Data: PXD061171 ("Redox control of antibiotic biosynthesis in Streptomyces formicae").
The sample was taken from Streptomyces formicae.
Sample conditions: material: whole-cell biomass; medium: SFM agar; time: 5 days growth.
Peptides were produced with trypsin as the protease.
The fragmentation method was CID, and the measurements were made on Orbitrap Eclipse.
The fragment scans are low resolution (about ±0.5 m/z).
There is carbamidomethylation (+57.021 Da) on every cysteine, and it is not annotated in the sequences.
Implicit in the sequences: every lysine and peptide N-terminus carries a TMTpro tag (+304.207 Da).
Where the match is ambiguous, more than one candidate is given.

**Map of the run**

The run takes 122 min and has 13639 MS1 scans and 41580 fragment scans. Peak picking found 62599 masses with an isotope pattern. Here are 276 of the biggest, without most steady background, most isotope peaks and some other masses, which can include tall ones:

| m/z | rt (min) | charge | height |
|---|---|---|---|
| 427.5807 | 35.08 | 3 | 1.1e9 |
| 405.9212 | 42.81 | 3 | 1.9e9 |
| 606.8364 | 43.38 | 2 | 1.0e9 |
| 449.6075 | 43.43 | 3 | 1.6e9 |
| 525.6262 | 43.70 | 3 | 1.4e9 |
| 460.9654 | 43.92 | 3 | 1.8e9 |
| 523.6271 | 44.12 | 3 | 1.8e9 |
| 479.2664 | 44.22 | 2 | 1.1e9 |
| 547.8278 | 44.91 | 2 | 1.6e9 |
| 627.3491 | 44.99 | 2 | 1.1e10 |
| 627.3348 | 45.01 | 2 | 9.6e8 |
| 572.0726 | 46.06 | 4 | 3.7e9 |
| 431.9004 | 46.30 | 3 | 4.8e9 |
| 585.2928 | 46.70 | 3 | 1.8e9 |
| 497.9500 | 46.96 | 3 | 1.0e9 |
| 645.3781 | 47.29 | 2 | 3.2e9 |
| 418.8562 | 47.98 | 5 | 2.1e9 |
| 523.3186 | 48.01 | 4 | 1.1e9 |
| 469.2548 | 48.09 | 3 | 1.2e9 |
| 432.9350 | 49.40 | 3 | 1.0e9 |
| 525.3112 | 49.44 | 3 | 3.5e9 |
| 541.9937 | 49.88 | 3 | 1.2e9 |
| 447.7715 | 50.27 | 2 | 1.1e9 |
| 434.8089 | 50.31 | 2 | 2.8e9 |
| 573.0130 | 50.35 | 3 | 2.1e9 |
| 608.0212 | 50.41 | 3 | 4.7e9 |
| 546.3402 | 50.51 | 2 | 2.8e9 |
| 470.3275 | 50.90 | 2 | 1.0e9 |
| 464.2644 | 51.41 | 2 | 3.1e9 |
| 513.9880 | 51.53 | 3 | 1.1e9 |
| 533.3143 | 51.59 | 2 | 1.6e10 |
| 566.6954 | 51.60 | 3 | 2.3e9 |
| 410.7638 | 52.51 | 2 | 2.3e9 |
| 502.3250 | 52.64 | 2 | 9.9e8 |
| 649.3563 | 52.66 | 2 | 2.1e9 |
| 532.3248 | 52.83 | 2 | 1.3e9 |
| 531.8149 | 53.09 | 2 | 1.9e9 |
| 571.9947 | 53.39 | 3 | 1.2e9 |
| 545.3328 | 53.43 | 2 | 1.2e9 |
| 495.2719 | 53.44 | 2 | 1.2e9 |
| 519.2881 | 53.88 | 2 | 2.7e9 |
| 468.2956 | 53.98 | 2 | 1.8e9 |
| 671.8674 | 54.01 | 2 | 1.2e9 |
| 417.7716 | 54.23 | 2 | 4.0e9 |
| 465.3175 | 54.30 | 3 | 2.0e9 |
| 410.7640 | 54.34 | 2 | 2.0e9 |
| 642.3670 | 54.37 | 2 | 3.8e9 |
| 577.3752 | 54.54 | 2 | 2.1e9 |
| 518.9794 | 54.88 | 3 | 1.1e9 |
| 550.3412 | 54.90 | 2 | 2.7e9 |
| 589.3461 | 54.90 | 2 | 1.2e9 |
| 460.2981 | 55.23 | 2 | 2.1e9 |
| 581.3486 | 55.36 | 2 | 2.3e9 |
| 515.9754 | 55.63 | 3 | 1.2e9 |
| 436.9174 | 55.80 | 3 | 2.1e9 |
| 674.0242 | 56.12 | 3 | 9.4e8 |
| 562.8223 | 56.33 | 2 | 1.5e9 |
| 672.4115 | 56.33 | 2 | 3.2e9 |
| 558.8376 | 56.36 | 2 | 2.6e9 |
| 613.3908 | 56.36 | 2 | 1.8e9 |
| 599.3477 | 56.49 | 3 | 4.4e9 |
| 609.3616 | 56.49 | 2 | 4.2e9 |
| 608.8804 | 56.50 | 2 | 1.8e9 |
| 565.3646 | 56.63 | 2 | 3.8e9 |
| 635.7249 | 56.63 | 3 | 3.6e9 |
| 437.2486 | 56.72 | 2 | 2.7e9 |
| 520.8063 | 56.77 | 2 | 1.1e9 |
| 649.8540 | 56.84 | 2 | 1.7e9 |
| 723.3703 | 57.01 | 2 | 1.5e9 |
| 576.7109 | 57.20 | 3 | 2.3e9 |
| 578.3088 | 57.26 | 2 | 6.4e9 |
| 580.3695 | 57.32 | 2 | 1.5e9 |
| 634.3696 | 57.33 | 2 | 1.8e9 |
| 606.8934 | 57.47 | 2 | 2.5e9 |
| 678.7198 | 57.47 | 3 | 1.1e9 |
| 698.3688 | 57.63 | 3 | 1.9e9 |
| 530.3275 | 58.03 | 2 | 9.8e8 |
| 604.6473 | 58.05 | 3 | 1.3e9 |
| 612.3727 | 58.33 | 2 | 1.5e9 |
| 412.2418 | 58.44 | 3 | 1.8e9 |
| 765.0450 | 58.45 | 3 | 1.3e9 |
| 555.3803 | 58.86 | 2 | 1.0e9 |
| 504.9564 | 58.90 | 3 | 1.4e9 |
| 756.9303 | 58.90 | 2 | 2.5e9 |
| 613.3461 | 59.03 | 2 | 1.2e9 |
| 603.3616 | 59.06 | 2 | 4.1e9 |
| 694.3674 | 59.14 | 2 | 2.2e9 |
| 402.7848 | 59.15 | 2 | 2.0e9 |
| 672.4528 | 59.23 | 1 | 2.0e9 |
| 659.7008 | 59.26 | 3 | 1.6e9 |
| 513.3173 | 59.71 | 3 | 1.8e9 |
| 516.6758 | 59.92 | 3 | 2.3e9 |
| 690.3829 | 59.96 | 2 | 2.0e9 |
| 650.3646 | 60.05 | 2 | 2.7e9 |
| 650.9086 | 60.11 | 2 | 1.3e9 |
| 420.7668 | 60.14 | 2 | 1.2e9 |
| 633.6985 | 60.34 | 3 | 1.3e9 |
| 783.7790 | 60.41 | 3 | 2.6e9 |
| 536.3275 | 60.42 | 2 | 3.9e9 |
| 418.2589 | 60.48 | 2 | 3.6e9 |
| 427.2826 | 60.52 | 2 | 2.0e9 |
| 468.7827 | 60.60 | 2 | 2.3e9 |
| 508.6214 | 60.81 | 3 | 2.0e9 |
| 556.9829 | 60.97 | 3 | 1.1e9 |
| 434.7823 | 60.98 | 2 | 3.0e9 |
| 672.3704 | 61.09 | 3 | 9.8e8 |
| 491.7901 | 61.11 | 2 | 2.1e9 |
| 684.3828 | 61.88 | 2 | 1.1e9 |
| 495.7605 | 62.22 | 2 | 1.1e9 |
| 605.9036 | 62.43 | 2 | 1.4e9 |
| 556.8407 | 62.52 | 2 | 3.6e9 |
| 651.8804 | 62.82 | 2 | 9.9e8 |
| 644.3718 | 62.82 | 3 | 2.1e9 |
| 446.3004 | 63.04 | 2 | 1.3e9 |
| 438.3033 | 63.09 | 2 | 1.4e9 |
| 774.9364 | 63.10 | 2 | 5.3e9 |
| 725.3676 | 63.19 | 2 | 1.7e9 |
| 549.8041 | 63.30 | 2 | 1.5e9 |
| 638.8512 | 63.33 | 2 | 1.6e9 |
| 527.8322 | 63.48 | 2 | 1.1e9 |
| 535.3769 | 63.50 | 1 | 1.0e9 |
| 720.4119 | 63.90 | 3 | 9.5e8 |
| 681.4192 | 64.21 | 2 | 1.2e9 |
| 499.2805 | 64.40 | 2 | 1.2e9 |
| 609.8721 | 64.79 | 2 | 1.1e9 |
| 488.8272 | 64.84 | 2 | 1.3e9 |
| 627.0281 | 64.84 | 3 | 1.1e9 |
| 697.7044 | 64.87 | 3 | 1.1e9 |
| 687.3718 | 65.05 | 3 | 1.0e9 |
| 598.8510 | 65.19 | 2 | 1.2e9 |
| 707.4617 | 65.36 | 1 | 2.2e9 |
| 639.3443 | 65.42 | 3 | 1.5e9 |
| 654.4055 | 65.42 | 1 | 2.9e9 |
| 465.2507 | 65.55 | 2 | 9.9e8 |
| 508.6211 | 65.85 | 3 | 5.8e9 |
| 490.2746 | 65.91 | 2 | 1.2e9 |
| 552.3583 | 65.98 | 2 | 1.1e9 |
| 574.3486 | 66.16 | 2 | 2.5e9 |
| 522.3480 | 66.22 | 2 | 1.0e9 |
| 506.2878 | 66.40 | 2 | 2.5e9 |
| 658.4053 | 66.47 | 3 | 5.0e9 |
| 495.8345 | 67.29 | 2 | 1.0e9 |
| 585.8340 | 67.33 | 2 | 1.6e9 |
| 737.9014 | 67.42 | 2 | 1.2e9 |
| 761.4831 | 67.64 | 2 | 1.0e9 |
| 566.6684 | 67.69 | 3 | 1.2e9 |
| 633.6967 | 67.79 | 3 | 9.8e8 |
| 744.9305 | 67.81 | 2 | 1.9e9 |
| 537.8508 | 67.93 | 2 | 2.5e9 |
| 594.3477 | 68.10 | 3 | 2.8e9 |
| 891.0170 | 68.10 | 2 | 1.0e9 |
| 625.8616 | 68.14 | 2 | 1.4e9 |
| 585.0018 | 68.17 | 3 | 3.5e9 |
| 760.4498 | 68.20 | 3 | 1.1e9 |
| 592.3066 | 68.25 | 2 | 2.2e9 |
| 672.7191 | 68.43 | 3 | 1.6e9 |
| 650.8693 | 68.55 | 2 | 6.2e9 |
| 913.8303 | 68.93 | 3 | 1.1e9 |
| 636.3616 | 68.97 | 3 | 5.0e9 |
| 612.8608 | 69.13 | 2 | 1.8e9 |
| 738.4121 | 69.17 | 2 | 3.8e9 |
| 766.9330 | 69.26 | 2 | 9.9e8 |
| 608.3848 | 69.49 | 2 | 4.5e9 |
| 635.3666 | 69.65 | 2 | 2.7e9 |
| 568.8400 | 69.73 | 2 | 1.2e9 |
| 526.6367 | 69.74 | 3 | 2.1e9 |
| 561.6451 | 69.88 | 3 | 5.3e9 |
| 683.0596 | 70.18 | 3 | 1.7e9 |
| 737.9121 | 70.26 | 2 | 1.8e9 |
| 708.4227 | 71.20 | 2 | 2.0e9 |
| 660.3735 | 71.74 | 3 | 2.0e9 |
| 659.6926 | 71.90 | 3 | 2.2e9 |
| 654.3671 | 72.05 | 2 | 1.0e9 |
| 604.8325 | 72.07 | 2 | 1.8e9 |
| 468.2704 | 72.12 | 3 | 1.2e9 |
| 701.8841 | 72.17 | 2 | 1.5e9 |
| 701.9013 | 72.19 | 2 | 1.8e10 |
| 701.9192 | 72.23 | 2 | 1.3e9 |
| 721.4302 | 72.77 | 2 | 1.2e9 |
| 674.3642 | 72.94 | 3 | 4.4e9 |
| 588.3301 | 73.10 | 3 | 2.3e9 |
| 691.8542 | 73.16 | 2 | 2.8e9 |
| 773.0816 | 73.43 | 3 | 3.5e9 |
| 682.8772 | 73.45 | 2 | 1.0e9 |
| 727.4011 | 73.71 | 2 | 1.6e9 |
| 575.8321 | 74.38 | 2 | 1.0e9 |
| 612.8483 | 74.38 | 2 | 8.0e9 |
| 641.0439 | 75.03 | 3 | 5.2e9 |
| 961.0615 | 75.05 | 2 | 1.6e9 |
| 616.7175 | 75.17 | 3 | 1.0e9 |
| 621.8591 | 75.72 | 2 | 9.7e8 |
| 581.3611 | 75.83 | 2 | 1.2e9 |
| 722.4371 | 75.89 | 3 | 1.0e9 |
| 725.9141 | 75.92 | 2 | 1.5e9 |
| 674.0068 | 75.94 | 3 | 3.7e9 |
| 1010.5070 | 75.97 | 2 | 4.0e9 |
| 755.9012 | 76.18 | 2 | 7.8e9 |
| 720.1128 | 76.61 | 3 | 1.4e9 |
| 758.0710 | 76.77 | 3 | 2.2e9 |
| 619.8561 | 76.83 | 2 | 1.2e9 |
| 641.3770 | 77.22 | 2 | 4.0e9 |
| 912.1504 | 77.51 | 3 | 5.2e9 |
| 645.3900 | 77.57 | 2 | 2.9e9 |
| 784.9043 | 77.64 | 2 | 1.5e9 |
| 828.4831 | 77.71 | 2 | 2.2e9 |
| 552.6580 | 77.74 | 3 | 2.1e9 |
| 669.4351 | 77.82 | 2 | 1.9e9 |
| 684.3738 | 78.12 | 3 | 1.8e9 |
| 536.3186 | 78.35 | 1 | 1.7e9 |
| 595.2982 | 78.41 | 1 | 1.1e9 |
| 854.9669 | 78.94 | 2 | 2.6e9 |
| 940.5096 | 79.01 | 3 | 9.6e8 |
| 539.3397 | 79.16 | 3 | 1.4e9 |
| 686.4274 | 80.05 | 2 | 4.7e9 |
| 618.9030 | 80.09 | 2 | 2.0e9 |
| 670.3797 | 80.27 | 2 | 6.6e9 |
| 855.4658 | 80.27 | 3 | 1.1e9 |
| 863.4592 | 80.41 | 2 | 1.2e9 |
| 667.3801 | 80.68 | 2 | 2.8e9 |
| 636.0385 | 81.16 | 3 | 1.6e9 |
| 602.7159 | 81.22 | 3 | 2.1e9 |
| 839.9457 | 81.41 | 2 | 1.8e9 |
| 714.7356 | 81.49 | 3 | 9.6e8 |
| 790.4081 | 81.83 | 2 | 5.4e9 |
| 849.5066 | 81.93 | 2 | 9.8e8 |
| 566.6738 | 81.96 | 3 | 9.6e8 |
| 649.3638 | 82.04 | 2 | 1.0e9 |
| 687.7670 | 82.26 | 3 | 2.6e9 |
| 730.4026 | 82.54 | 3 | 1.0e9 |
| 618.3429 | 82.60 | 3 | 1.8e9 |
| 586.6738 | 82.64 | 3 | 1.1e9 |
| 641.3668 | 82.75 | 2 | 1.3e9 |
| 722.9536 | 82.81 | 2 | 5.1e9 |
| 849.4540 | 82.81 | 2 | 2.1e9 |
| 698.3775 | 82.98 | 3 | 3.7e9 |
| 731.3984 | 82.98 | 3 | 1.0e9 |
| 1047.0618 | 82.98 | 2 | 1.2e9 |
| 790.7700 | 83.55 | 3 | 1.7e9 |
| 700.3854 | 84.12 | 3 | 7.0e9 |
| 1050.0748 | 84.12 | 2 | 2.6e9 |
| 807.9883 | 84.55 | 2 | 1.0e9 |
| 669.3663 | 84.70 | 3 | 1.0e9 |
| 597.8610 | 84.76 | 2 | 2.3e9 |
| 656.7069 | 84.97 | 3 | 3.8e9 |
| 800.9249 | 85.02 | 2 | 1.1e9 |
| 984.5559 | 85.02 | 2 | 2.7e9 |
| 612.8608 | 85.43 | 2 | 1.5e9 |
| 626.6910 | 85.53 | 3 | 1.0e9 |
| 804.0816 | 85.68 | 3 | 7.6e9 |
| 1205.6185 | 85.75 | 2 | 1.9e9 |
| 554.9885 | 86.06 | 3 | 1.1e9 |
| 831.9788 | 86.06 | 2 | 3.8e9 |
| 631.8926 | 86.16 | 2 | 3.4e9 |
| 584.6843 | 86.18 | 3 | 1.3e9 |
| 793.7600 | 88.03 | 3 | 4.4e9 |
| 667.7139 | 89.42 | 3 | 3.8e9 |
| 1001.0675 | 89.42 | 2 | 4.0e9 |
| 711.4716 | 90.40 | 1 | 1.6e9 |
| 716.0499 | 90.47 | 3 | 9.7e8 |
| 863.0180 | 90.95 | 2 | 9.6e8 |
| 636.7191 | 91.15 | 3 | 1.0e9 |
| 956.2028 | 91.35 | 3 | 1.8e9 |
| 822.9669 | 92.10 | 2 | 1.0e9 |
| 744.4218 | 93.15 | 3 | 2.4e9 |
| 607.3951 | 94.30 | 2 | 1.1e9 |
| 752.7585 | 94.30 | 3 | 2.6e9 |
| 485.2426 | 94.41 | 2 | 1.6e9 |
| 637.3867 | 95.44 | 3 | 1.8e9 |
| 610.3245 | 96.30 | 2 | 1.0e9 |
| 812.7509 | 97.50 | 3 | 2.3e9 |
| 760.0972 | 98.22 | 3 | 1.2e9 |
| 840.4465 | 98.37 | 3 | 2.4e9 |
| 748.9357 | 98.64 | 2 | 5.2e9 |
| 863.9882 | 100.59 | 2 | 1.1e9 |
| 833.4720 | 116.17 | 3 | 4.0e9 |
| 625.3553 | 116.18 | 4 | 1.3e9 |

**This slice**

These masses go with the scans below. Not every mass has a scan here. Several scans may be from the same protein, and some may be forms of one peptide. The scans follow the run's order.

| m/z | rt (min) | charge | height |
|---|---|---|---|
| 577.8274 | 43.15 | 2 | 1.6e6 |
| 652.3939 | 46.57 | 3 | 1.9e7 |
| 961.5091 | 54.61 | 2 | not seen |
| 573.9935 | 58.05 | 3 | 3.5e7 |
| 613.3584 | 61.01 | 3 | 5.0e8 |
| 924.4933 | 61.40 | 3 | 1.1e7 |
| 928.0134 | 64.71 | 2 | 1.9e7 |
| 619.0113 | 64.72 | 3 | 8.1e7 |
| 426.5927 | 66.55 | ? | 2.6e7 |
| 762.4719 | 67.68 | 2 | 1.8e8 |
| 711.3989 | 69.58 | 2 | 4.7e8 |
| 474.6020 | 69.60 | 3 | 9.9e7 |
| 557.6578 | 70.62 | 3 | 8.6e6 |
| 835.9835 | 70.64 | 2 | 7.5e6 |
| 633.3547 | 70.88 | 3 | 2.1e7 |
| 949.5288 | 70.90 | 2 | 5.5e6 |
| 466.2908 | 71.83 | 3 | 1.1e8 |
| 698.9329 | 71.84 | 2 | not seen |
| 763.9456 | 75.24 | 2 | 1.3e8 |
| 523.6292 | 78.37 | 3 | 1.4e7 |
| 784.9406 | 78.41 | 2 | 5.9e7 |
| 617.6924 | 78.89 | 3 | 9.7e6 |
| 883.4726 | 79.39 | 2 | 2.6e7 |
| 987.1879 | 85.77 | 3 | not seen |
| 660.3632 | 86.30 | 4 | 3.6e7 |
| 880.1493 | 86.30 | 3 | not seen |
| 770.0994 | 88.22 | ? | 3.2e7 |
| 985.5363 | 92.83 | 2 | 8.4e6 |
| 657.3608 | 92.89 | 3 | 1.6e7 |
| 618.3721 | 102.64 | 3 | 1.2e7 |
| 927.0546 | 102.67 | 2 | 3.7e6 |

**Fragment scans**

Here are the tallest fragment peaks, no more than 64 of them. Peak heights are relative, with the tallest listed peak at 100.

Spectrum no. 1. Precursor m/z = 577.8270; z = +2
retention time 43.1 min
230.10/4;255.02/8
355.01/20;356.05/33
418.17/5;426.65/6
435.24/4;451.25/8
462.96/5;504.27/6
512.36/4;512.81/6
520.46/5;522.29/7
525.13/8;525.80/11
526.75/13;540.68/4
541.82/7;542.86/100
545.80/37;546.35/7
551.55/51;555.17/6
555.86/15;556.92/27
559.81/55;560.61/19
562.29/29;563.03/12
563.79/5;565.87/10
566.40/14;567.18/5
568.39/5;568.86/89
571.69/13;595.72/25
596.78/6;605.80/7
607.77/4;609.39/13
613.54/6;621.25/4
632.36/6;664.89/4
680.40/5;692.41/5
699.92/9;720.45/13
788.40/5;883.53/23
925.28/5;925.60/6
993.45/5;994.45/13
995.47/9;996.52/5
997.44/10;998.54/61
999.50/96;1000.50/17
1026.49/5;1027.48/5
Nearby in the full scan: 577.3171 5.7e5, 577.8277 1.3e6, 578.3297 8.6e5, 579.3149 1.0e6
Fragment annotation: y3-NH3 at 418.17 | b3 at 520.46 | precursor-H2O(2+) at 568.86 | b4 at 621.25 | b5 at 720.45 | b6 at 883.53
Assignment: SAGTVYPR
Estimated probability: 0.60
Also possible: something else, probability 0.40
From: Transcriptional regulator, PadR family (KY5_5407c, A0A291QG53), if the peptide is right

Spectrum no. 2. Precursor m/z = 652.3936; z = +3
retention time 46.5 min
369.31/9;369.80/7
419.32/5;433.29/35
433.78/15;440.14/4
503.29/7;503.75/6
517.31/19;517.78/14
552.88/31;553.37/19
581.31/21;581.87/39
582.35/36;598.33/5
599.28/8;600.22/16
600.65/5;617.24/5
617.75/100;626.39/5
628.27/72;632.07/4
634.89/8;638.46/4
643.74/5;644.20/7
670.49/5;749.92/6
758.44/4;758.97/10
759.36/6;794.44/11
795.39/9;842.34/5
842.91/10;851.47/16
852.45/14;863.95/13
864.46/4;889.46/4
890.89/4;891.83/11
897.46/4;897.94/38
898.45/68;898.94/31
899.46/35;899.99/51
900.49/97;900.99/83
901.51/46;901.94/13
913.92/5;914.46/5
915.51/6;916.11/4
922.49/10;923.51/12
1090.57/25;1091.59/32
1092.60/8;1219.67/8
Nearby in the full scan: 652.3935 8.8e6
Fragment annotation: b1(2+) at 369.31 | b2(2+) at 433.29 | y4 at 440.14 | b4(2+) at 517.31 | b5(2+) at 552.88 | y6-NH3 or b6(2+) at 581.31 | y6 at 598.33 | b10(2+) at 758.44 | y8 at 794.44 | b12(2+) at 842.91 | y9 at 851.47 | y10 at 922.49 | y12 at 1090.57
Assignment: KQPAAGPVSAPAPR
Estimated probability: 0.90
From: Carrier domain-containing protein (KY5_2298c, A0A291Q723)

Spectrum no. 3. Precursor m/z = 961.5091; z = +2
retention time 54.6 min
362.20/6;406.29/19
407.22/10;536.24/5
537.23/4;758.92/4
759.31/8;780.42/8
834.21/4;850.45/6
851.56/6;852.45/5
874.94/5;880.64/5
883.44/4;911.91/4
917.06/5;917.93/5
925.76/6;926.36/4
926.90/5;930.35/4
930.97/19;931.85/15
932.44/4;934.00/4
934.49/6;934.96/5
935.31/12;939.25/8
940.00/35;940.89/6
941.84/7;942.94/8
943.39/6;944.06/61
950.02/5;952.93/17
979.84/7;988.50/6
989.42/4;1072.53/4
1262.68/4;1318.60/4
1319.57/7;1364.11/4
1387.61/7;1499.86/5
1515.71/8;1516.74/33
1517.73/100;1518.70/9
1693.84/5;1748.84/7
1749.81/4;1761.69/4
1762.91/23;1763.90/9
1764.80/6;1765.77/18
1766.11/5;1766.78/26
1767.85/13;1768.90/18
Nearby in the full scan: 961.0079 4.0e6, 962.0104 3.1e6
Fragment annotation: nothing assigned
Assignment: not identified

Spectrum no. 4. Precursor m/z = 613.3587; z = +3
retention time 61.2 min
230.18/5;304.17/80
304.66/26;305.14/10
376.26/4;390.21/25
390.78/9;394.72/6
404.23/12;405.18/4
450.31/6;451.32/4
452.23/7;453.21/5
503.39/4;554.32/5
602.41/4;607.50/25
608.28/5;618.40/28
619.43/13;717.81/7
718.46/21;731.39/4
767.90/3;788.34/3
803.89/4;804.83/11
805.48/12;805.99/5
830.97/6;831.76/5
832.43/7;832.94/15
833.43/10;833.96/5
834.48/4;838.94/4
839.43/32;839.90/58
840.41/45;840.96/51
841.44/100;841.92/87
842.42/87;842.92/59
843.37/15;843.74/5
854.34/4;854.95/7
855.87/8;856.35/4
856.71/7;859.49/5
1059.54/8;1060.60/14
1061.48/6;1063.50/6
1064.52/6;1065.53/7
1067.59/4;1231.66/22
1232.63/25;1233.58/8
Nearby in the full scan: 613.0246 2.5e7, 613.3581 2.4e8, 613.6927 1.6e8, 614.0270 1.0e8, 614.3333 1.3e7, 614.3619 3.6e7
Fragment annotation: y2(2+) at 304.17 | a1 at 376.26 | y4(2+) at 390.21 | b1 at 404.23 | b1 M+1 at 405.18 | b2 at 503.39 | y8(2+) at 554.32 | b3 at 618.40 | b3 M+1 at 619.43 | y11(2+) at 717.81 | b4 at 731.39 | b5 at 788.34 | b11(2+) at 832.94 | b6 at 859.49 | b8 at 1059.54 | b10 at 1231.66
Assignment: VVDLGAAEGDKR
Estimated probability: 0.99
From: TetR/AcrR family transcriptional regulator (J4032_33725, A0ABY3WT36)

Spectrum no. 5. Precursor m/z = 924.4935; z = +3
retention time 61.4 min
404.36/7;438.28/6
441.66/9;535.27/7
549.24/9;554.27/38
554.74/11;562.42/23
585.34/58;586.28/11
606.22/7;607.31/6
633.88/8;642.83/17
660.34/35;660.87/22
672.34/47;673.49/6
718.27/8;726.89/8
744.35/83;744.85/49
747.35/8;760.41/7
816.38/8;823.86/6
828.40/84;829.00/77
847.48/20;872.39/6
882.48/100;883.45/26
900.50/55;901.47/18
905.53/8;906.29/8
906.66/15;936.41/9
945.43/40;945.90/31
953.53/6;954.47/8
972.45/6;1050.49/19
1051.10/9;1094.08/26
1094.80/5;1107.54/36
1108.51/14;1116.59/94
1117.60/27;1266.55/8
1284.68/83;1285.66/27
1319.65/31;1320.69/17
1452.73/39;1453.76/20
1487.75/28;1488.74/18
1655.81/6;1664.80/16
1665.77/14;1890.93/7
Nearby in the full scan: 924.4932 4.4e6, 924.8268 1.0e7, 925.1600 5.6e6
Fragment annotation: b1 at 404.36 | y8(2+) at 441.66 | y11(2+) at 554.27 | b3 at 562.42 | y5 at 585.34 | y5 M+1 at 586.28 | b11(2+) at 642.83 | y13(2+) at 660.34 | y6 at 672.34 | y6 M+1 at 673.49 | b13(2+) at 726.89 | y15(2+) at 744.35 | b5 at 760.41 | b15-H2O(2+) at 823.86 | y17(2+) at 828.40 | b6 at 847.48 | b16-H2O(2+) at 872.39 | y8 at 882.48 | y8 M+1 at 883.45 | b7-H2O at 900.50 | b7-H2O M+1 at 901.47 | y9-NH3 or b18-H2O(2+) at 936.41 | b18(2+) at 945.43 | y9 at 953.53 | b20(2+) at 1050.49 | b21(2+) at 1094.08 | y11 at 1107.54 | y11 M+1 at 1108.51 | b9 at 1116.59 | b9 M+1 at 1117.60 | b11 at 1284.68 | b11 M+1 at 1285.66 | y13 at 1319.65 | y13 M+1 at 1320.69 | b13 at 1452.73 | b13 M+1 at 1453.76 | y15 at 1487.75 | y15 M+1 at 1488.74 | y17 at 1655.81 | b15 at 1664.80 | b15 M+1 at 1665.77
Assignment: VSAPTSAPTPAPAPDPGAPLSPGQQR
Estimated probability: 0.90
From: Carrier domain-containing protein (KY5_2298c, A0A291Q723)

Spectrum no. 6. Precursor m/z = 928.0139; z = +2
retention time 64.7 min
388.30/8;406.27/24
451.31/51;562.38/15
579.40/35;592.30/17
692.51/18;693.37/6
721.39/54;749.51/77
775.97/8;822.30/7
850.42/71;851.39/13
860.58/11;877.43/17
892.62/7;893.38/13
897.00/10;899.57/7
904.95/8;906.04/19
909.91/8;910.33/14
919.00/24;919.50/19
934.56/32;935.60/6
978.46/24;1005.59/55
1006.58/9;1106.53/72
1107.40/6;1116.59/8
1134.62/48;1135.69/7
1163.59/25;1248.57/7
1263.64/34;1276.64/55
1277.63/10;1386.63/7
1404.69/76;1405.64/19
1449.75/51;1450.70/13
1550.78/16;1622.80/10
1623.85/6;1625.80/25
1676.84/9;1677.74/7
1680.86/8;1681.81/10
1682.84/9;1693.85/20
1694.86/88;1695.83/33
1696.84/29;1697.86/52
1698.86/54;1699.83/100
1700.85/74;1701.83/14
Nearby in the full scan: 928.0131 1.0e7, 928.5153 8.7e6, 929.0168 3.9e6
Fragment annotation: b1 at 406.27 | y1 at 451.31 | y2-NH3 at 562.38 | y2 at 579.40 | b2 at 592.30 | y3 at 692.51 | b3 at 721.39 | y4 at 749.51 | a4 at 822.30 | b4 at 850.42 | b4 M+1 at 851.39 | y5-NH3 at 860.58 | y5 at 877.43 | precursor-H2O(2+) at 919.00 | y6 at 934.56 | y6 M+1 at 935.60 | b6 at 978.46 | y7 at 1005.59 | y7 M+1 at 1006.58 | b7 at 1106.53 | b7 M+1 at 1107.40 | y8-H2O at 1116.59 | y8 at 1134.62 | y8 M+1 at 1135.69 | b8 at 1163.59 | a9 at 1248.57 | y9 at 1263.64 | b9 at 1276.64 | b9 M+1 at 1277.63 | b10-H2O at 1386.63 | b10 at 1404.69 | b10 M+1 at 1405.64 | y10 at 1449.75 | y10 M+1 at 1450.70
Assignment: TWEEAGQGLQK
Estimated probability: 0.99
From: Putative ABC transporter solute-binding protein (KY5_0887c, A0A291Q342)

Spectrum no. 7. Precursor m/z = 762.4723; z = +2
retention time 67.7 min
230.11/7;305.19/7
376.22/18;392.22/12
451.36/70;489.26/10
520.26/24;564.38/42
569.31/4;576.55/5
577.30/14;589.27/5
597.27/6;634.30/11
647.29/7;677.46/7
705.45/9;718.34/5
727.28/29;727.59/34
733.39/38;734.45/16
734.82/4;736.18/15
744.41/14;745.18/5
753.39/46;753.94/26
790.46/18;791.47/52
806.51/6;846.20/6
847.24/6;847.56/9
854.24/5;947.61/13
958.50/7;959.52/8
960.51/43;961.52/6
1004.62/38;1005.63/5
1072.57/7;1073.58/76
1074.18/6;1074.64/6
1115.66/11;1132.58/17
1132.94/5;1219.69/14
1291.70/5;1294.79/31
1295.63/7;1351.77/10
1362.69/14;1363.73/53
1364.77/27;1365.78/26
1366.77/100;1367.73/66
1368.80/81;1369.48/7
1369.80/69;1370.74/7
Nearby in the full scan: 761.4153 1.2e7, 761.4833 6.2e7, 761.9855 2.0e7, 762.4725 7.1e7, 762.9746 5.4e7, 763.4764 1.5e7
Fragment annotation: b1 at 392.22 | y1 at 451.36 | b2 at 520.26 | y2 at 564.38 | b3 at 577.30 | b4 at 634.30 | y3 at 677.46 | b5 at 733.39 | y4 at 734.45 | precursor-H2O(2+) at 753.39 | b6 at 790.46 | y5 at 791.47 | b7 at 847.56 | y7 at 947.61 | b8 at 960.51 | b8 M+1 at 961.52 | y8 at 1004.62 | y8 M+1 at 1005.63 | b9 at 1073.58 | y9-NH3 at 1115.66 | y9 at 1132.58
Assignment: SQGGVGGLLK
Estimated probability: 0.99
From: DUF124 domain-containing protein (KY5_2630, A0A291Q7X9)

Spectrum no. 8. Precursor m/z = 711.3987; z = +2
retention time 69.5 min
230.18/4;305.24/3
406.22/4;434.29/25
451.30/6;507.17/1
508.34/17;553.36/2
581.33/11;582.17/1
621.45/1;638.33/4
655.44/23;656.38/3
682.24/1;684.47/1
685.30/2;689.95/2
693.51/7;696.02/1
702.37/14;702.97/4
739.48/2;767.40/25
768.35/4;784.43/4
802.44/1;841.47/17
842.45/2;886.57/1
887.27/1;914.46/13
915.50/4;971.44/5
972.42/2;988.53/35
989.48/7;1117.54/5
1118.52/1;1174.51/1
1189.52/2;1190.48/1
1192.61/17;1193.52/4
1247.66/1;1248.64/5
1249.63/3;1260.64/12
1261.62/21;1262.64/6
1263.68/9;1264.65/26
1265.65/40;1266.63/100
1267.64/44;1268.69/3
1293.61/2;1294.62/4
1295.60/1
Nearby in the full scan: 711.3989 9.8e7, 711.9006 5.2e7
Fragment annotation: a1 at 406.22 | b1 at 434.29 | y1 at 451.30 | y2 at 508.34 | a2 at 553.36 | b2 at 581.33 | b2 M+1 at 582.17 | y3 at 655.44 | y3 M+1 at 656.38 | precursor-H2O(2+) at 702.37 | b4 at 767.40 | b4 M+1 at 768.35 | y4 at 784.43 | y5 at 841.47 | y5 M+1 at 842.45 | b5 at 914.46 | b5 M+1 at 915.50 | b6 at 971.44 | b6 M+1 at 972.42 | y6 at 988.53 | y6 M+1 at 989.48
Assignment: EFGEFGK
Estimated probability: 0.99
From: Transcriptional regulator, PadR family (KY5_5407c, A0A291QG53)

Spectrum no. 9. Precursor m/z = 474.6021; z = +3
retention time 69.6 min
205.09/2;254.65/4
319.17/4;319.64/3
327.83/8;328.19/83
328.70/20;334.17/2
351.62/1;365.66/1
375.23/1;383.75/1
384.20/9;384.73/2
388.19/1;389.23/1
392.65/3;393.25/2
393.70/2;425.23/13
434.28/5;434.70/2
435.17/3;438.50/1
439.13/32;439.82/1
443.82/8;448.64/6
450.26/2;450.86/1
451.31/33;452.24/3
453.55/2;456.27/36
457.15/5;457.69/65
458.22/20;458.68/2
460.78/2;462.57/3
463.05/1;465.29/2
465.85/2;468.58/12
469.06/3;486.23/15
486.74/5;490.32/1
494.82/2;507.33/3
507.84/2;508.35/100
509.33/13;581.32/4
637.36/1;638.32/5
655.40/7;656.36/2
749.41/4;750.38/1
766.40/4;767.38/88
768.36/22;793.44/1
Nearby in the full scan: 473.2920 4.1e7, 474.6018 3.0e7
Same neutral mass as scan 8, in a different charge state and at about the same time. Recurring here: that scan's b2, b4, y1, y2 and y3.
Fragment annotation: y2(2+) at 254.65 | y3(2+) at 328.19 | y4(2+) at 392.65 | y1 at 451.31 | y1 M+1 at 452.24 | b5(2+) at 457.69 | precursor-H2O(3+) at 468.58 | y2 at 508.35 | y2 M+1 at 509.33 | b2 at 581.32 | b3 at 638.32 | y3 at 655.40 | y3 M+1 at 656.36 | b4-H2O at 749.41 | b4-H2O M+1 at 750.38 | y4-H2O at 766.40 | b4 at 767.38 | b4 M+1 at 768.36
Assignment: EFGEFGK
Estimated probability: 0.99
From: Transcriptional regulator, PadR family (KY5_5407c, A0A291QG53)

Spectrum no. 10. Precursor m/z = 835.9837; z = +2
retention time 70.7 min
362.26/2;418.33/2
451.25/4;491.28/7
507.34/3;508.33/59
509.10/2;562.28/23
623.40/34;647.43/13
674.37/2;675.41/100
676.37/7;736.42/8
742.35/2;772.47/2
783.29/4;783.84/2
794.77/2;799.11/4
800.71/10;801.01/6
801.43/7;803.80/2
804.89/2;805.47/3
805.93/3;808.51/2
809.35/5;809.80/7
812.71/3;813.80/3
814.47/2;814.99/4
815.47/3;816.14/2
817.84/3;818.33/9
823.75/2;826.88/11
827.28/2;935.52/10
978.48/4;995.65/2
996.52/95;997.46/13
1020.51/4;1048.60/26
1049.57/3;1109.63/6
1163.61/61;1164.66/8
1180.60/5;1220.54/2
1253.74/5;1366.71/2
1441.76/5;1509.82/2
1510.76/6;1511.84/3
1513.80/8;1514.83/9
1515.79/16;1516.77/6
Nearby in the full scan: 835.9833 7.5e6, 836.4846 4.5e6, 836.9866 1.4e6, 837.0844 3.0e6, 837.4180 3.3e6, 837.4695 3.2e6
Fragment annotation: b1 at 362.26 | y1 at 451.25 | y2 at 508.33 | b3 at 562.28 | y3 at 623.40 | a4 at 647.43 | b4 at 675.41 | b4 M+1 at 676.37 | y4 at 736.42 | b5 at 772.47 | precursor-H2O(2+) at 826.88 | b6 at 935.52 | y6-H2O at 978.48 | y6 at 996.52 | y6 M+1 at 997.46 | b7 at 1048.60 | b7 M+1 at 1049.57 | y7 at 1109.63 | b8 at 1163.61 | b8 M+1 at 1164.66 | y8 at 1180.60
Assignment: GEAIPYIDGK
Estimated probability: 0.99
From: phosphoserine phosphatase (KY5_1404c, A0A291Q491)

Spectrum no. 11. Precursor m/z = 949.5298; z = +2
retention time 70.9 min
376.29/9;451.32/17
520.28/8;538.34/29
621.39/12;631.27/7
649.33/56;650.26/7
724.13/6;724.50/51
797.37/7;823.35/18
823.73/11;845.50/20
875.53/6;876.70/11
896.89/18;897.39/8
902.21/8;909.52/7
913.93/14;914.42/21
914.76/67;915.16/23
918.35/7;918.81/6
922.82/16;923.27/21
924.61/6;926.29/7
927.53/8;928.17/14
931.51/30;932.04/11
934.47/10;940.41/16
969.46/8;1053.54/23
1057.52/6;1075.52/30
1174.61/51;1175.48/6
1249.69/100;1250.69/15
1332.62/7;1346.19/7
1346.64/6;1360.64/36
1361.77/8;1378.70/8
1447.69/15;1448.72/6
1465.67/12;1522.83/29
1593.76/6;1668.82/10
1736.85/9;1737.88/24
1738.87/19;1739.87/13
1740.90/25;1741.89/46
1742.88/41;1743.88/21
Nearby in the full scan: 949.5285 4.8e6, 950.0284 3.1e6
Fragment annotation: b1 at 376.29 | y1 at 451.32 | b3 at 520.28 | y2 at 538.34 | a4 at 621.39 | b4-H2O at 631.27 | b4 at 649.33 | b4 M+1 at 650.26 | y3 at 724.50 | y4 at 823.35 | b6 at 845.50 | y5-H2O at 934.47 | precursor-H2O(2+) at 940.41 | y6 at 1053.54 | b8-H2O at 1057.52 | b8 at 1075.52 | b9 at 1174.61 | b9 M+1 at 1175.48 | y8 at 1249.69 | y8 M+1 at 1250.69 | a10 at 1332.62 | b10 at 1360.64 | b10 M+1 at 1361.77 | y9 at 1378.70 | b11 at 1447.69 | y10 at 1465.67 | y11 at 1522.83
Assignment: AGSEPVTEVWSK
Estimated probability: 0.99
From: phosphoserine phosphatase (KY5_1404c, A0A291Q491)

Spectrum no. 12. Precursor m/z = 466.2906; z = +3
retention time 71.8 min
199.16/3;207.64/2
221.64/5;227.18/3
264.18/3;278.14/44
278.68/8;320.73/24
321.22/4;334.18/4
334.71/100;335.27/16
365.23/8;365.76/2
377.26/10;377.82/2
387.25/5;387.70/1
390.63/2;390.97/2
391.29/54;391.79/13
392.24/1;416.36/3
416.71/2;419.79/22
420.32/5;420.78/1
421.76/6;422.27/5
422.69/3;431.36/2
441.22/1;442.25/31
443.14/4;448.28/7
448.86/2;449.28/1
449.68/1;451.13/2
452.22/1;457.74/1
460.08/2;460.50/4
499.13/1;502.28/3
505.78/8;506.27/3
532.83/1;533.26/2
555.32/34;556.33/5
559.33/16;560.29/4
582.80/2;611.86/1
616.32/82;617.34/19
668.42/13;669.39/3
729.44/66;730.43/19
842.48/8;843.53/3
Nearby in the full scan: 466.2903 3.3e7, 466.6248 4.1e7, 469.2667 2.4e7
Fragment annotation: b1(2+) at 221.64 | b2(2+) at 278.14 | b3(2+) at 334.71 | y7(2+) at 365.23 | y3 at 387.25 | b4(2+) at 391.29 | b5(2+) at 419.79 | y8(2+) at 421.76 | b1 at 442.25 | b1 M+1 at 443.14 | b6(2+) at 448.28 | y4 at 502.28 | b7(2+) at 505.78 | b2 or b8(2+) at 555.32 | y5 at 559.33 | y5 M+1 at 560.29 | y6 at 616.32 | y6 M+1 at 617.34 | b3 at 668.42 | b3 M+1 at 669.39 | y7 at 729.44 | y7 M+1 at 730.43 | y8 at 842.48 | y8 M+1 at 843.53
Assignment: HLLLGGDVLR
Estimated probability: 0.99
From: Carrier domain-containing protein (KY5_2298c, A0A291Q723)

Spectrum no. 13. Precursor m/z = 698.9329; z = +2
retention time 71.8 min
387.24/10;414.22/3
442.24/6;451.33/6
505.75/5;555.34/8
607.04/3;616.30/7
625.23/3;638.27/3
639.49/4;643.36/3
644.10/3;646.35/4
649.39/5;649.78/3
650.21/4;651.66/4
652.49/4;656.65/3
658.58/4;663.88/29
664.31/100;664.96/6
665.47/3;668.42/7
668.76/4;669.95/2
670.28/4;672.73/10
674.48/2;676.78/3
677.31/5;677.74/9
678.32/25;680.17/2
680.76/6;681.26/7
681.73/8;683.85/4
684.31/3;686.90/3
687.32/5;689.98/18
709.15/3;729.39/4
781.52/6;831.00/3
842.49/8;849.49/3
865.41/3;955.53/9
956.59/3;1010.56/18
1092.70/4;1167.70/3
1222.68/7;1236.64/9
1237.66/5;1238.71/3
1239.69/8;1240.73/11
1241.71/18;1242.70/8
Same neutral mass as scan 12, at another charge and at about the same time. Shared peaks include that scan's b1, b3, y3, y6, y7 and y8.
Fragment annotation: y3 at 387.24 | a1 at 414.22 | b1 at 442.24 | b2 at 555.34 | y6 at 616.30 | b3 at 668.42 | precursor-H2O(2+) at 689.98 | y7 at 729.39 | b4 at 781.52 | y8 at 842.49 | y9 at 955.53 | y9 M+1 at 956.59 | b7 at 1010.56 | b9 at 1222.68
Assignment: HLLLGGDVLR
Estimated probability: 0.99
From: Carrier domain-containing protein (KY5_2298c, A0A291Q723)

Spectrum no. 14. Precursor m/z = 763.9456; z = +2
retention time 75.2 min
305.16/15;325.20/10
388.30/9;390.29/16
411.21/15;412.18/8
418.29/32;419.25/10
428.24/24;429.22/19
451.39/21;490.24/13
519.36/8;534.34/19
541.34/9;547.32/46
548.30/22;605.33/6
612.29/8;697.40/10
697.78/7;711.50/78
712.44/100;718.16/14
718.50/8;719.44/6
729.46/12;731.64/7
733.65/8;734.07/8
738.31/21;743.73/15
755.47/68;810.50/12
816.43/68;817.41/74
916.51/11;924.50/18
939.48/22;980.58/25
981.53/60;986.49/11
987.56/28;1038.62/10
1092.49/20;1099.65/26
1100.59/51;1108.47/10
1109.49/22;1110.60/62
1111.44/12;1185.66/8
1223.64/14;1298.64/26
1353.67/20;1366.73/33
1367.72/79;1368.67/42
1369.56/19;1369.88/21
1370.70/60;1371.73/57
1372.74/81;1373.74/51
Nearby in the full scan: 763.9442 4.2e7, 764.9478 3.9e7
Fragment annotation: a1 at 390.29 | y4-NH3 at 411.21 | b1 at 418.29 | b1 M+1 at 419.25 | y4 at 428.24 | a2 at 519.36 | y5 at 541.34 | b2 at 547.32 | b2 M+1 at 548.30 | y6 at 612.29 | y7 at 711.50 | b5 at 816.43 | y10 at 980.58 | b7 at 986.49 | b8 at 1099.65 | y11 at 1109.49
Assignment: LEGPDVALPGVR
Estimated probability: 0.99
From: Tyrosine specific protein phosphatases domain-containing protein (KY5_7145c, A0A291QL24)

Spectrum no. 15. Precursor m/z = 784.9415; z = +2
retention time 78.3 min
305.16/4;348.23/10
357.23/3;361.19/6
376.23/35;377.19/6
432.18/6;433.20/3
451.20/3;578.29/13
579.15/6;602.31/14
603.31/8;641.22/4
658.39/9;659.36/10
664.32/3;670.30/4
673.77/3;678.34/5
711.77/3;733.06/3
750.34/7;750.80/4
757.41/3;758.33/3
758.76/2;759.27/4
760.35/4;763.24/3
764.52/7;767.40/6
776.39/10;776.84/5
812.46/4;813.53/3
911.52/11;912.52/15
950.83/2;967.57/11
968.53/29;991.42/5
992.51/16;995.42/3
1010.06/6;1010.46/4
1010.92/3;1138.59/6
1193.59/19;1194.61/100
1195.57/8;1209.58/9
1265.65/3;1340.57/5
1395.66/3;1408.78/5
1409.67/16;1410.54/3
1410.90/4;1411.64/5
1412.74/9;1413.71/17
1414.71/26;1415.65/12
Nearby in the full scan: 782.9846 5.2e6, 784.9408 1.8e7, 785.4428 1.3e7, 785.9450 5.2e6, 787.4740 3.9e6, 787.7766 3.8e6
Fragment annotation: a1 at 348.23 | y2 at 361.19 | b1 at 376.23 | b1 M+1 at 377.19 | y3 at 432.18 | b3 at 602.31 | y5-NH3 at 641.22 | y5 at 658.39 | y6 at 757.41 | b5 at 812.46 | b6 at 911.52 | y8 at 967.57 | y10 at 1193.59
Assignment: APEPLVPEAWR
Estimated probability: 0.98
From: Carrier domain-containing protein (KY5_2298c, A0A291Q723)

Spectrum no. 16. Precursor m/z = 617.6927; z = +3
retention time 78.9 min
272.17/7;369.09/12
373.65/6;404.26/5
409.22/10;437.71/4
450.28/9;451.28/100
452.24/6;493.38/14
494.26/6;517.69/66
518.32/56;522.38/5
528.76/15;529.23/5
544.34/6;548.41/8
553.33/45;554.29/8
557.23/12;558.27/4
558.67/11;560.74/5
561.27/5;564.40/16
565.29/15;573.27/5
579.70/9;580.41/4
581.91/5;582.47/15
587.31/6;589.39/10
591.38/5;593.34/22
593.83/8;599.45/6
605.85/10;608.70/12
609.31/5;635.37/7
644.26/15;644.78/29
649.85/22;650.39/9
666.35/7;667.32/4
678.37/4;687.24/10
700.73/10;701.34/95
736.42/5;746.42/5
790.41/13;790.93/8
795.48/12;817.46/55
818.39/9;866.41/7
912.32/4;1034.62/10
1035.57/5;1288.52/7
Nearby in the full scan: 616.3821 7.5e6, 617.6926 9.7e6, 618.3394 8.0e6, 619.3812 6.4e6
Fragment annotation: y2 at 272.17 | b6(2+) at 409.22 | b8(2+) at 493.38 | y10(2+) at 517.69 | b9(2+) at 528.76 | y11-H2O(2+) at 544.34 | y5 at 553.33 | y5 M+1 at 554.29 | y12(2+) at 581.91 | b10(2+) at 593.34 | b11(2+) at 649.85 | y6 at 666.35 | b5 at 746.42 | b14(2+) at 790.41 | y7 at 795.48 | b6 at 817.46 | b6 M+1 at 818.39 | y8 at 866.41 | y10 at 1034.62 | y10 M+1 at 1035.57
Assignment: AELAGAPAAELPALPR
Estimated probability: 0.99
From: Carrier domain-containing protein (KY5_2298c, A0A291Q723)

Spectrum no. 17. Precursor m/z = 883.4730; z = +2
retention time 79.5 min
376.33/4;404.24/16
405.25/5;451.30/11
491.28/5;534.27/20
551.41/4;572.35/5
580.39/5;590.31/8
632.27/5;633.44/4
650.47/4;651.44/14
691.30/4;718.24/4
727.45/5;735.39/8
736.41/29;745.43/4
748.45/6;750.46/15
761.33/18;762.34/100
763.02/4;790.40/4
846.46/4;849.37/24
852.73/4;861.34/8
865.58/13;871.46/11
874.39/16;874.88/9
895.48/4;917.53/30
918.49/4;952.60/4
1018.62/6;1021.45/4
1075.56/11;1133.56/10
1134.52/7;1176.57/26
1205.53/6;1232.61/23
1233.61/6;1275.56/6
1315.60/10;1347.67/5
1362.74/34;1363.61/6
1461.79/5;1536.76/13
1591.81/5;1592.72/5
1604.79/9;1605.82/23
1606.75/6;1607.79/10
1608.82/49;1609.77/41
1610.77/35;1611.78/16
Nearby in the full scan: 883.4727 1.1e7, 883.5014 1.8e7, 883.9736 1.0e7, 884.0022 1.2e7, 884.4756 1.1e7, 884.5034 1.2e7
Fragment annotation: b2 at 534.27 | y5 at 632.27 | y6-H2O at 727.45 | y6 at 745.43 | y7 at 846.46 | b5 at 849.37 | precursor-H2O(2+) at 874.39 | y8 at 917.53 | y8 M+1 at 918.49 | b7 at 1021.45 | y10 at 1133.56 | b9 at 1205.53 | y11 at 1232.61 | y11 M+1 at 1233.61 | y12 at 1347.67 | b11-NH3 at 1461.79 | b12 at 1591.81 | b12 M+1 at 1592.72
Assignment: NDVTDATIAWSLR
Estimated probability: 0.98
From: phosphoserine phosphatase (KY5_1404c, A0A291Q491)

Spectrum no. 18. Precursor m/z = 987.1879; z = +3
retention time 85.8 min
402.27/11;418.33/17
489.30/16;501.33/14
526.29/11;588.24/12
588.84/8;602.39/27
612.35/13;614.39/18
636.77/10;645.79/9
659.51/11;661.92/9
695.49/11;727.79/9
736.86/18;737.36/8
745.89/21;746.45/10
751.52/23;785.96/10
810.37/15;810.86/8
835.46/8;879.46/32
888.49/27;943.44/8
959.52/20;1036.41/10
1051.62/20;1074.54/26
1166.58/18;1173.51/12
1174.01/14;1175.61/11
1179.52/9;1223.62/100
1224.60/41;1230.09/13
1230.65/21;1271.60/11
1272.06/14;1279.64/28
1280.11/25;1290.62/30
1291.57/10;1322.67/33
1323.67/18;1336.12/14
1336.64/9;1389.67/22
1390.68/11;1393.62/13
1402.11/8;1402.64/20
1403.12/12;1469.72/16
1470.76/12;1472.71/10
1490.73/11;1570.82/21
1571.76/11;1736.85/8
Fragment annotation: y3 at 402.27 | b1 at 418.33 | b2 at 489.30 | y4 at 501.33 | y10(2+) at 526.29 | b3 at 602.39 | y12(2+) at 612.35 | y5 at 614.39 | b4 at 659.51 | y13(2+) at 661.92 | b13-H2O(2+) at 736.86 | b13(2+) at 745.89 | y6 at 751.52 | y15(2+) at 785.96 | b14-H2O(2+) at 810.37 | y16(2+) at 835.46 | y8 at 879.46 | b7 at 888.49 | y18(2+) at 943.44 | b8 at 959.52 | y20(2+) at 1036.41 | y10 at 1051.62 | b9 at 1074.54 | y11 at 1166.58 | b22(2+) at 1174.01 | b10 at 1175.61 | y24(2+) at 1179.52 | y12 at 1223.62 | y12 M+1 at 1224.60 | b23(2+) at 1230.09 | y26(2+) at 1272.06 | b24(2+) at 1279.64 | b11 at 1290.62 | b11 M+1 at 1291.57 | y13 at 1322.67 | y13 M+1 at 1323.67 | b25(2+) at 1336.12 | b12 at 1389.67 | b12 M+1 at 1390.68 | y14 at 1469.72 | y14 M+1 at 1470.76 | b13-H2O at 1472.71 | b13 at 1490.73 | y15 at 1570.82 | y15 M+1 at 1571.76 | b15 at 1736.85
Assignment: IALGGGDADTDVTFVGDATGAHLVLNR
Estimated probability: 0.99
From: phosphoserine phosphatase (KY5_1404c, A0A291Q491)

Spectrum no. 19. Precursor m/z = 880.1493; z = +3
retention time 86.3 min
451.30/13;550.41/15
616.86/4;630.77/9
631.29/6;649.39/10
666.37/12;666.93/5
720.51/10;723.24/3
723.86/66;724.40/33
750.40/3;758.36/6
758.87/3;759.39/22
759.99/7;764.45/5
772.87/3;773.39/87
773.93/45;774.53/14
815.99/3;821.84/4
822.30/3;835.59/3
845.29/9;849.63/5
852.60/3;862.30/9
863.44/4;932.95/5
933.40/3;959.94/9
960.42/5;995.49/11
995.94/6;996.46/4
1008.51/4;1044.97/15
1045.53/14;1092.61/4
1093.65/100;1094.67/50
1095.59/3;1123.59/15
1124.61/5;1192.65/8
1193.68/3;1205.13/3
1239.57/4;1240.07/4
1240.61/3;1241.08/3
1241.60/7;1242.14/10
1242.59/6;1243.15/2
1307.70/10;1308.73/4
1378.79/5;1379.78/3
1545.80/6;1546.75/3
Fragment annotation: y1 at 451.30 | y2 at 550.41 | b9(2+) at 630.77 | y3 at 649.39 | b10(2+) at 666.37 | y4 at 720.51 | b11(2+) at 723.86 | y11(2+) at 758.36 | b12-H2O(2+) at 764.45 | b12(2+) at 773.39 | y12(2+) at 815.99 | b13(2+) at 821.84 | y5 at 849.63 | y14(2+) at 932.95 | b15(2+) at 959.94 | b16(2+) at 995.49 | b7 at 1008.51 | b17(2+) at 1044.97 | y7 at 1093.65 | b8 at 1123.59 | b8 M+1 at 1124.61 | y8 at 1192.65 | y8 M+1 at 1193.68 | y9 at 1307.70 | y9 M+1 at 1308.73 | y10 at 1378.79 | y10 M+1 at 1379.78 | b12 at 1545.80 | b12 M+1 at 1546.75
Assignment: AVALDAYDHADVPFEAVVK
Estimated probability: 0.99
From: Carrier domain-containing protein (KY5_2298c, A0A291Q723)

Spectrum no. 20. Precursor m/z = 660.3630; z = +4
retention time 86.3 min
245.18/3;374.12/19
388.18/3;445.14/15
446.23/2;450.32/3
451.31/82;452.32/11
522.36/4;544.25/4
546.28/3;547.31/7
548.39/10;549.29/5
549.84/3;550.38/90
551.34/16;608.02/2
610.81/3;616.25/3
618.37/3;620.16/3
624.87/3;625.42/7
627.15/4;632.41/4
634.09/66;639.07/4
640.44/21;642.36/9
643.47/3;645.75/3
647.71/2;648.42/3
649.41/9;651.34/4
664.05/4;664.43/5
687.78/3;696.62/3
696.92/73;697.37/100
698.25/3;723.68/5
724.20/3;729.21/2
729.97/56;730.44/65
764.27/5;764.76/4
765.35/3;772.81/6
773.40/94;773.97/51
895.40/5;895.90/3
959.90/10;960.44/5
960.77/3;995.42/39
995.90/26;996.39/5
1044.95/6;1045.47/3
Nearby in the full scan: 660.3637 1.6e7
Same neutral mass as scan 19, at another charge and at about the same time. Shared peaks include scan 19's b12(2+), b15(2+), b16(2+), y1, y2 and y3.
Fragment annotation: y1 at 451.31 | y1 M+1 at 452.32 | b3 at 546.28 | y2 at 550.38 | y2 M+1 at 551.34 | b4-NH3 at 642.36 | b4-NH3 M+1 at 643.47 | y3 at 649.41 | b12(2+) at 773.40 | b14(2+) at 895.40 | b15(2+) at 959.90 | b16(2+) at 995.42
Assignment: AVALDAYDHADVPFEAVVK
Estimated probability: 0.99
From: Carrier domain-containing protein (KY5_2298c, A0A291Q723)

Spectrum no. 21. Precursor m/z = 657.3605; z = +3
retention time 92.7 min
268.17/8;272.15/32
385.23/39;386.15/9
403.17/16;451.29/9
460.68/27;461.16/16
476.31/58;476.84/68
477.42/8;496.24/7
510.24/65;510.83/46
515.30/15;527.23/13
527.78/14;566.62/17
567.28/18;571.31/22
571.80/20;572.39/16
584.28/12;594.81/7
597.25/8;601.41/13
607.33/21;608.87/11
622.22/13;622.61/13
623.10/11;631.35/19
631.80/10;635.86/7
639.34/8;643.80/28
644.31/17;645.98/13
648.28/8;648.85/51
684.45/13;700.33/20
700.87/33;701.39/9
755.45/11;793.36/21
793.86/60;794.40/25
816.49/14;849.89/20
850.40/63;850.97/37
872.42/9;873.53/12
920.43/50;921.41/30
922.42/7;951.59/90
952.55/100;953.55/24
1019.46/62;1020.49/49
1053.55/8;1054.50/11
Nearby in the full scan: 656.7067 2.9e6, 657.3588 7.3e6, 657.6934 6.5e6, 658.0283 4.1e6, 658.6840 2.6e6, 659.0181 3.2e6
Fragment annotation: y2 at 272.15 | y3 at 385.23 | y3 M+1 at 386.15 | y8(2+) at 476.31 | b8(2+) at 510.24 | y4 at 571.31 | b11(2+) at 643.80 | y5 at 684.45 | b12(2+) at 700.87 | y6 at 755.45 | b13(2+) at 793.86 | b14(2+) at 850.40 | b7 at 920.43 | b7 M+1 at 921.41 | y8 at 951.59 | b8 at 1019.46 | b8 M+1 at 1020.49
Assignment: EEGGGADVPVALWLPR
Estimated probability: 0.90
From: Carrier domain-containing protein (KY5_2298c, A0A291Q723)

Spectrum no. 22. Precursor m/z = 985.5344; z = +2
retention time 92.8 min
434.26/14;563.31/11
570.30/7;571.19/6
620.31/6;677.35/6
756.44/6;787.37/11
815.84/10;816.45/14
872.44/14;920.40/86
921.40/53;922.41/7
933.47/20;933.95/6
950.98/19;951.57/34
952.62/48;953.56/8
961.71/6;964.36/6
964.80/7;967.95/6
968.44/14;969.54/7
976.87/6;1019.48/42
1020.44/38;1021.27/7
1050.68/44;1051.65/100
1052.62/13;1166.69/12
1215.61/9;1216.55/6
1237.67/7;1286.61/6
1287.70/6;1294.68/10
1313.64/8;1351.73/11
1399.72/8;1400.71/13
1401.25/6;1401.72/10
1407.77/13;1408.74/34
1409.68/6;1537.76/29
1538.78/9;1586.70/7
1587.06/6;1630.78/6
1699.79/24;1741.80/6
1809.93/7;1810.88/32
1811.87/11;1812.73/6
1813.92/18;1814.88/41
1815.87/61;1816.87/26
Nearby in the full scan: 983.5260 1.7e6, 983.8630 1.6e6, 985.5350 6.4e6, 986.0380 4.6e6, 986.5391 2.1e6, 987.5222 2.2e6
The same neutral mass as scan 21, at another charge and at about the same time. Shared peaks include that scan's b7, b8 and y8.
Fragment annotation: b1 at 434.26 | b2 at 563.31 | b3 at 620.31 | b4 at 677.35 | b6-H2O at 787.37 | b7 at 920.40 | b7 M+1 at 921.40 | y8 at 951.57 | b8 at 1019.48 | y9 at 1050.68 | b10 at 1215.61 | b10 M+1 at 1216.55 | b11 at 1286.61 | b12 at 1399.72 | y14 at 1407.77
Assignment: EEGGGADVPVALWLPR
Estimated probability: 0.99
From: Carrier domain-containing protein (KY5_2298c, A0A291Q723)

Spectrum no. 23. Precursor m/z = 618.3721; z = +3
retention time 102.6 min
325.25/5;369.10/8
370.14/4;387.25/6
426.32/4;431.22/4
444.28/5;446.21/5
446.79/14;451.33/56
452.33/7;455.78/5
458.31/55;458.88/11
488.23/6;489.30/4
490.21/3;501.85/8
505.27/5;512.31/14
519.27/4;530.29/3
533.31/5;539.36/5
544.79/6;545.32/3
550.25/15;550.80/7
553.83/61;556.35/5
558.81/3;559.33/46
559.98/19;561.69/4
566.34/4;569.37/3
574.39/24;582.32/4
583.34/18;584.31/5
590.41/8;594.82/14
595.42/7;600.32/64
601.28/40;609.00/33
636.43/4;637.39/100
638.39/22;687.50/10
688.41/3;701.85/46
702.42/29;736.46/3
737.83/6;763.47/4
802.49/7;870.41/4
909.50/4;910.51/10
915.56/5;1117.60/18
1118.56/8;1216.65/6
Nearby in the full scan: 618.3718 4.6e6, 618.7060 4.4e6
Fragment annotation: y1 at 451.33 | y1 M+1 at 452.33 | b6(2+) at 458.31 | b7(2+) at 501.85 | b8-H2O(2+) at 550.25 | b8(2+) at 559.33 | b9(2+) at 609.00 | y2 at 637.39 | y2 M+1 at 638.39 | b4 at 687.50 | b4 M+1 at 688.41 | b10(2+) at 701.85 | y3 at 736.46 | b5 at 802.49 | b6 at 915.56 | b8 at 1117.60 | b8 M+1 at 1118.56 | b9 at 1216.65
Assignment: GLLVDISDVWK
Estimated probability: 0.98
From: Putative ABC transporter solute-binding protein (KY5_0887c, A0A291Q342)

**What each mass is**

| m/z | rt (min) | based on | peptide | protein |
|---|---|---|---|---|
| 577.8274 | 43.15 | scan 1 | SAGTVYPR (uncertain) | Transcriptional regulator, PadR family (A0A291QG53), if the peptide is right |
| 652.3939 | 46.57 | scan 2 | KQPAAGPVSAPAPR | Carrier domain-containing protein (A0A291Q723) |
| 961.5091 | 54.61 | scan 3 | not assigned | - |
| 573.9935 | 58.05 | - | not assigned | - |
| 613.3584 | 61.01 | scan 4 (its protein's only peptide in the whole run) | VVDLGAAEGDKR | TetR/AcrR family transcriptional regulator (A0ABY3WT36) (rests on one peptide) |
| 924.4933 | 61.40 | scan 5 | VSAPTSAPTPAPAPDPGAPLSPGQQR | Carrier domain-containing protein (A0A291Q723) |
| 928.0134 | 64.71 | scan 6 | TWEEAGQGLQK | Putative ABC transporter solute-binding protein (A0A291Q342) |
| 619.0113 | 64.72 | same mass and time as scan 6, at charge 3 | TWEEAGQGLQK | Putative ABC transporter solute-binding protein (A0A291Q342) |
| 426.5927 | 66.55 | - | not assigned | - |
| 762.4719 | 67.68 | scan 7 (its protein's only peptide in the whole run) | SQGGVGGLLK | DUF124 domain-containing protein (A0A291Q7X9) (rests on one peptide) |
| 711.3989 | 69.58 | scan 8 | EFGEFGK | Transcriptional regulator, PadR family (A0A291QG53) |
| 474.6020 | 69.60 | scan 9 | EFGEFGK | Transcriptional regulator, PadR family (A0A291QG53) |
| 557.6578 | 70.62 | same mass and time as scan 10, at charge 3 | GEAIPYIDGK | phosphoserine phosphatase (A0A291Q491) |
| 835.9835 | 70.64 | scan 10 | GEAIPYIDGK | phosphoserine phosphatase (A0A291Q491) |
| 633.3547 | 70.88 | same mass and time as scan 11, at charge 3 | AGSEPVTEVWSK | phosphoserine phosphatase (A0A291Q491) |
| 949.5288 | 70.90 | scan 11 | AGSEPVTEVWSK | phosphoserine phosphatase (A0A291Q491) |
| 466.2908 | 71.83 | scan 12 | HLLLGGDVLR | Carrier domain-containing protein (A0A291Q723) |
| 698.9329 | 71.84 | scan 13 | HLLLGGDVLR | Carrier domain-containing protein (A0A291Q723) |
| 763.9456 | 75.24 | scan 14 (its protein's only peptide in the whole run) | LEGPDVALPGVR | Tyrosine specific protein phosphatases domain-containing protein (A0A291QL24) (rests on one peptide) |
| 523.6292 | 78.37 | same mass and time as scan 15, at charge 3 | APEPLVPEAWR | Carrier domain-containing protein (A0A291Q723) |
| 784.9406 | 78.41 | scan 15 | APEPLVPEAWR | Carrier domain-containing protein (A0A291Q723) |
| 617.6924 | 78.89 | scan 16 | AELAGAPAAELPALPR | Carrier domain-containing protein (A0A291Q723) |
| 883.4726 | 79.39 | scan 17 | NDVTDATIAWSLR | phosphoserine phosphatase (A0A291Q491) |
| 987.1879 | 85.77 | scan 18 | IALGGGDADTDVTFVGDATGAHLVLNR | phosphoserine phosphatase (A0A291Q491) |
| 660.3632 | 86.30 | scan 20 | AVALDAYDHADVPFEAVVK | Carrier domain-containing protein (A0A291Q723) |
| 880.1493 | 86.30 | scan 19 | AVALDAYDHADVPFEAVVK | Carrier domain-containing protein (A0A291Q723) |
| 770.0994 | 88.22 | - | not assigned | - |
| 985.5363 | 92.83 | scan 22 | EEGGGADVPVALWLPR | Carrier domain-containing protein (A0A291Q723) |
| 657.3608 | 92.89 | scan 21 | EEGGGADVPVALWLPR | Carrier domain-containing protein (A0A291Q723) |
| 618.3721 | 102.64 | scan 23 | GLLVDISDVWK | Putative ABC transporter solute-binding protein (A0A291Q342) |
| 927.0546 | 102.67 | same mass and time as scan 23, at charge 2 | GLLVDISDVWK | Putative ABC transporter solute-binding protein (A0A291Q342) |

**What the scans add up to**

- Scans 2, 5, 12, 13, 15, 16, 19, 20, 21 and 22: 7 peptides of Carrier domain-containing protein (KY5_2298c, A0A291Q723). These scans cover residues 521-534, 947-972, 1113-1128, 1272-1290, 1394-1404, 1458-1473 and 1674-1683 of its 2641 residues.
- Scans 6 and 23: 2 peptides of Putative ABC transporter solute-binding protein (KY5_0887c, A0A291Q342). These scans cover residues 108-118 and 248-258 of its 422 residues.
- Scans 10, 11, 17 and 18: 4 peptides of phosphoserine phosphatase (KY5_1404c, A0A291Q491). These scans cover residues 98-110, 261-272, 309-318 and 344-370 of its 437 residues.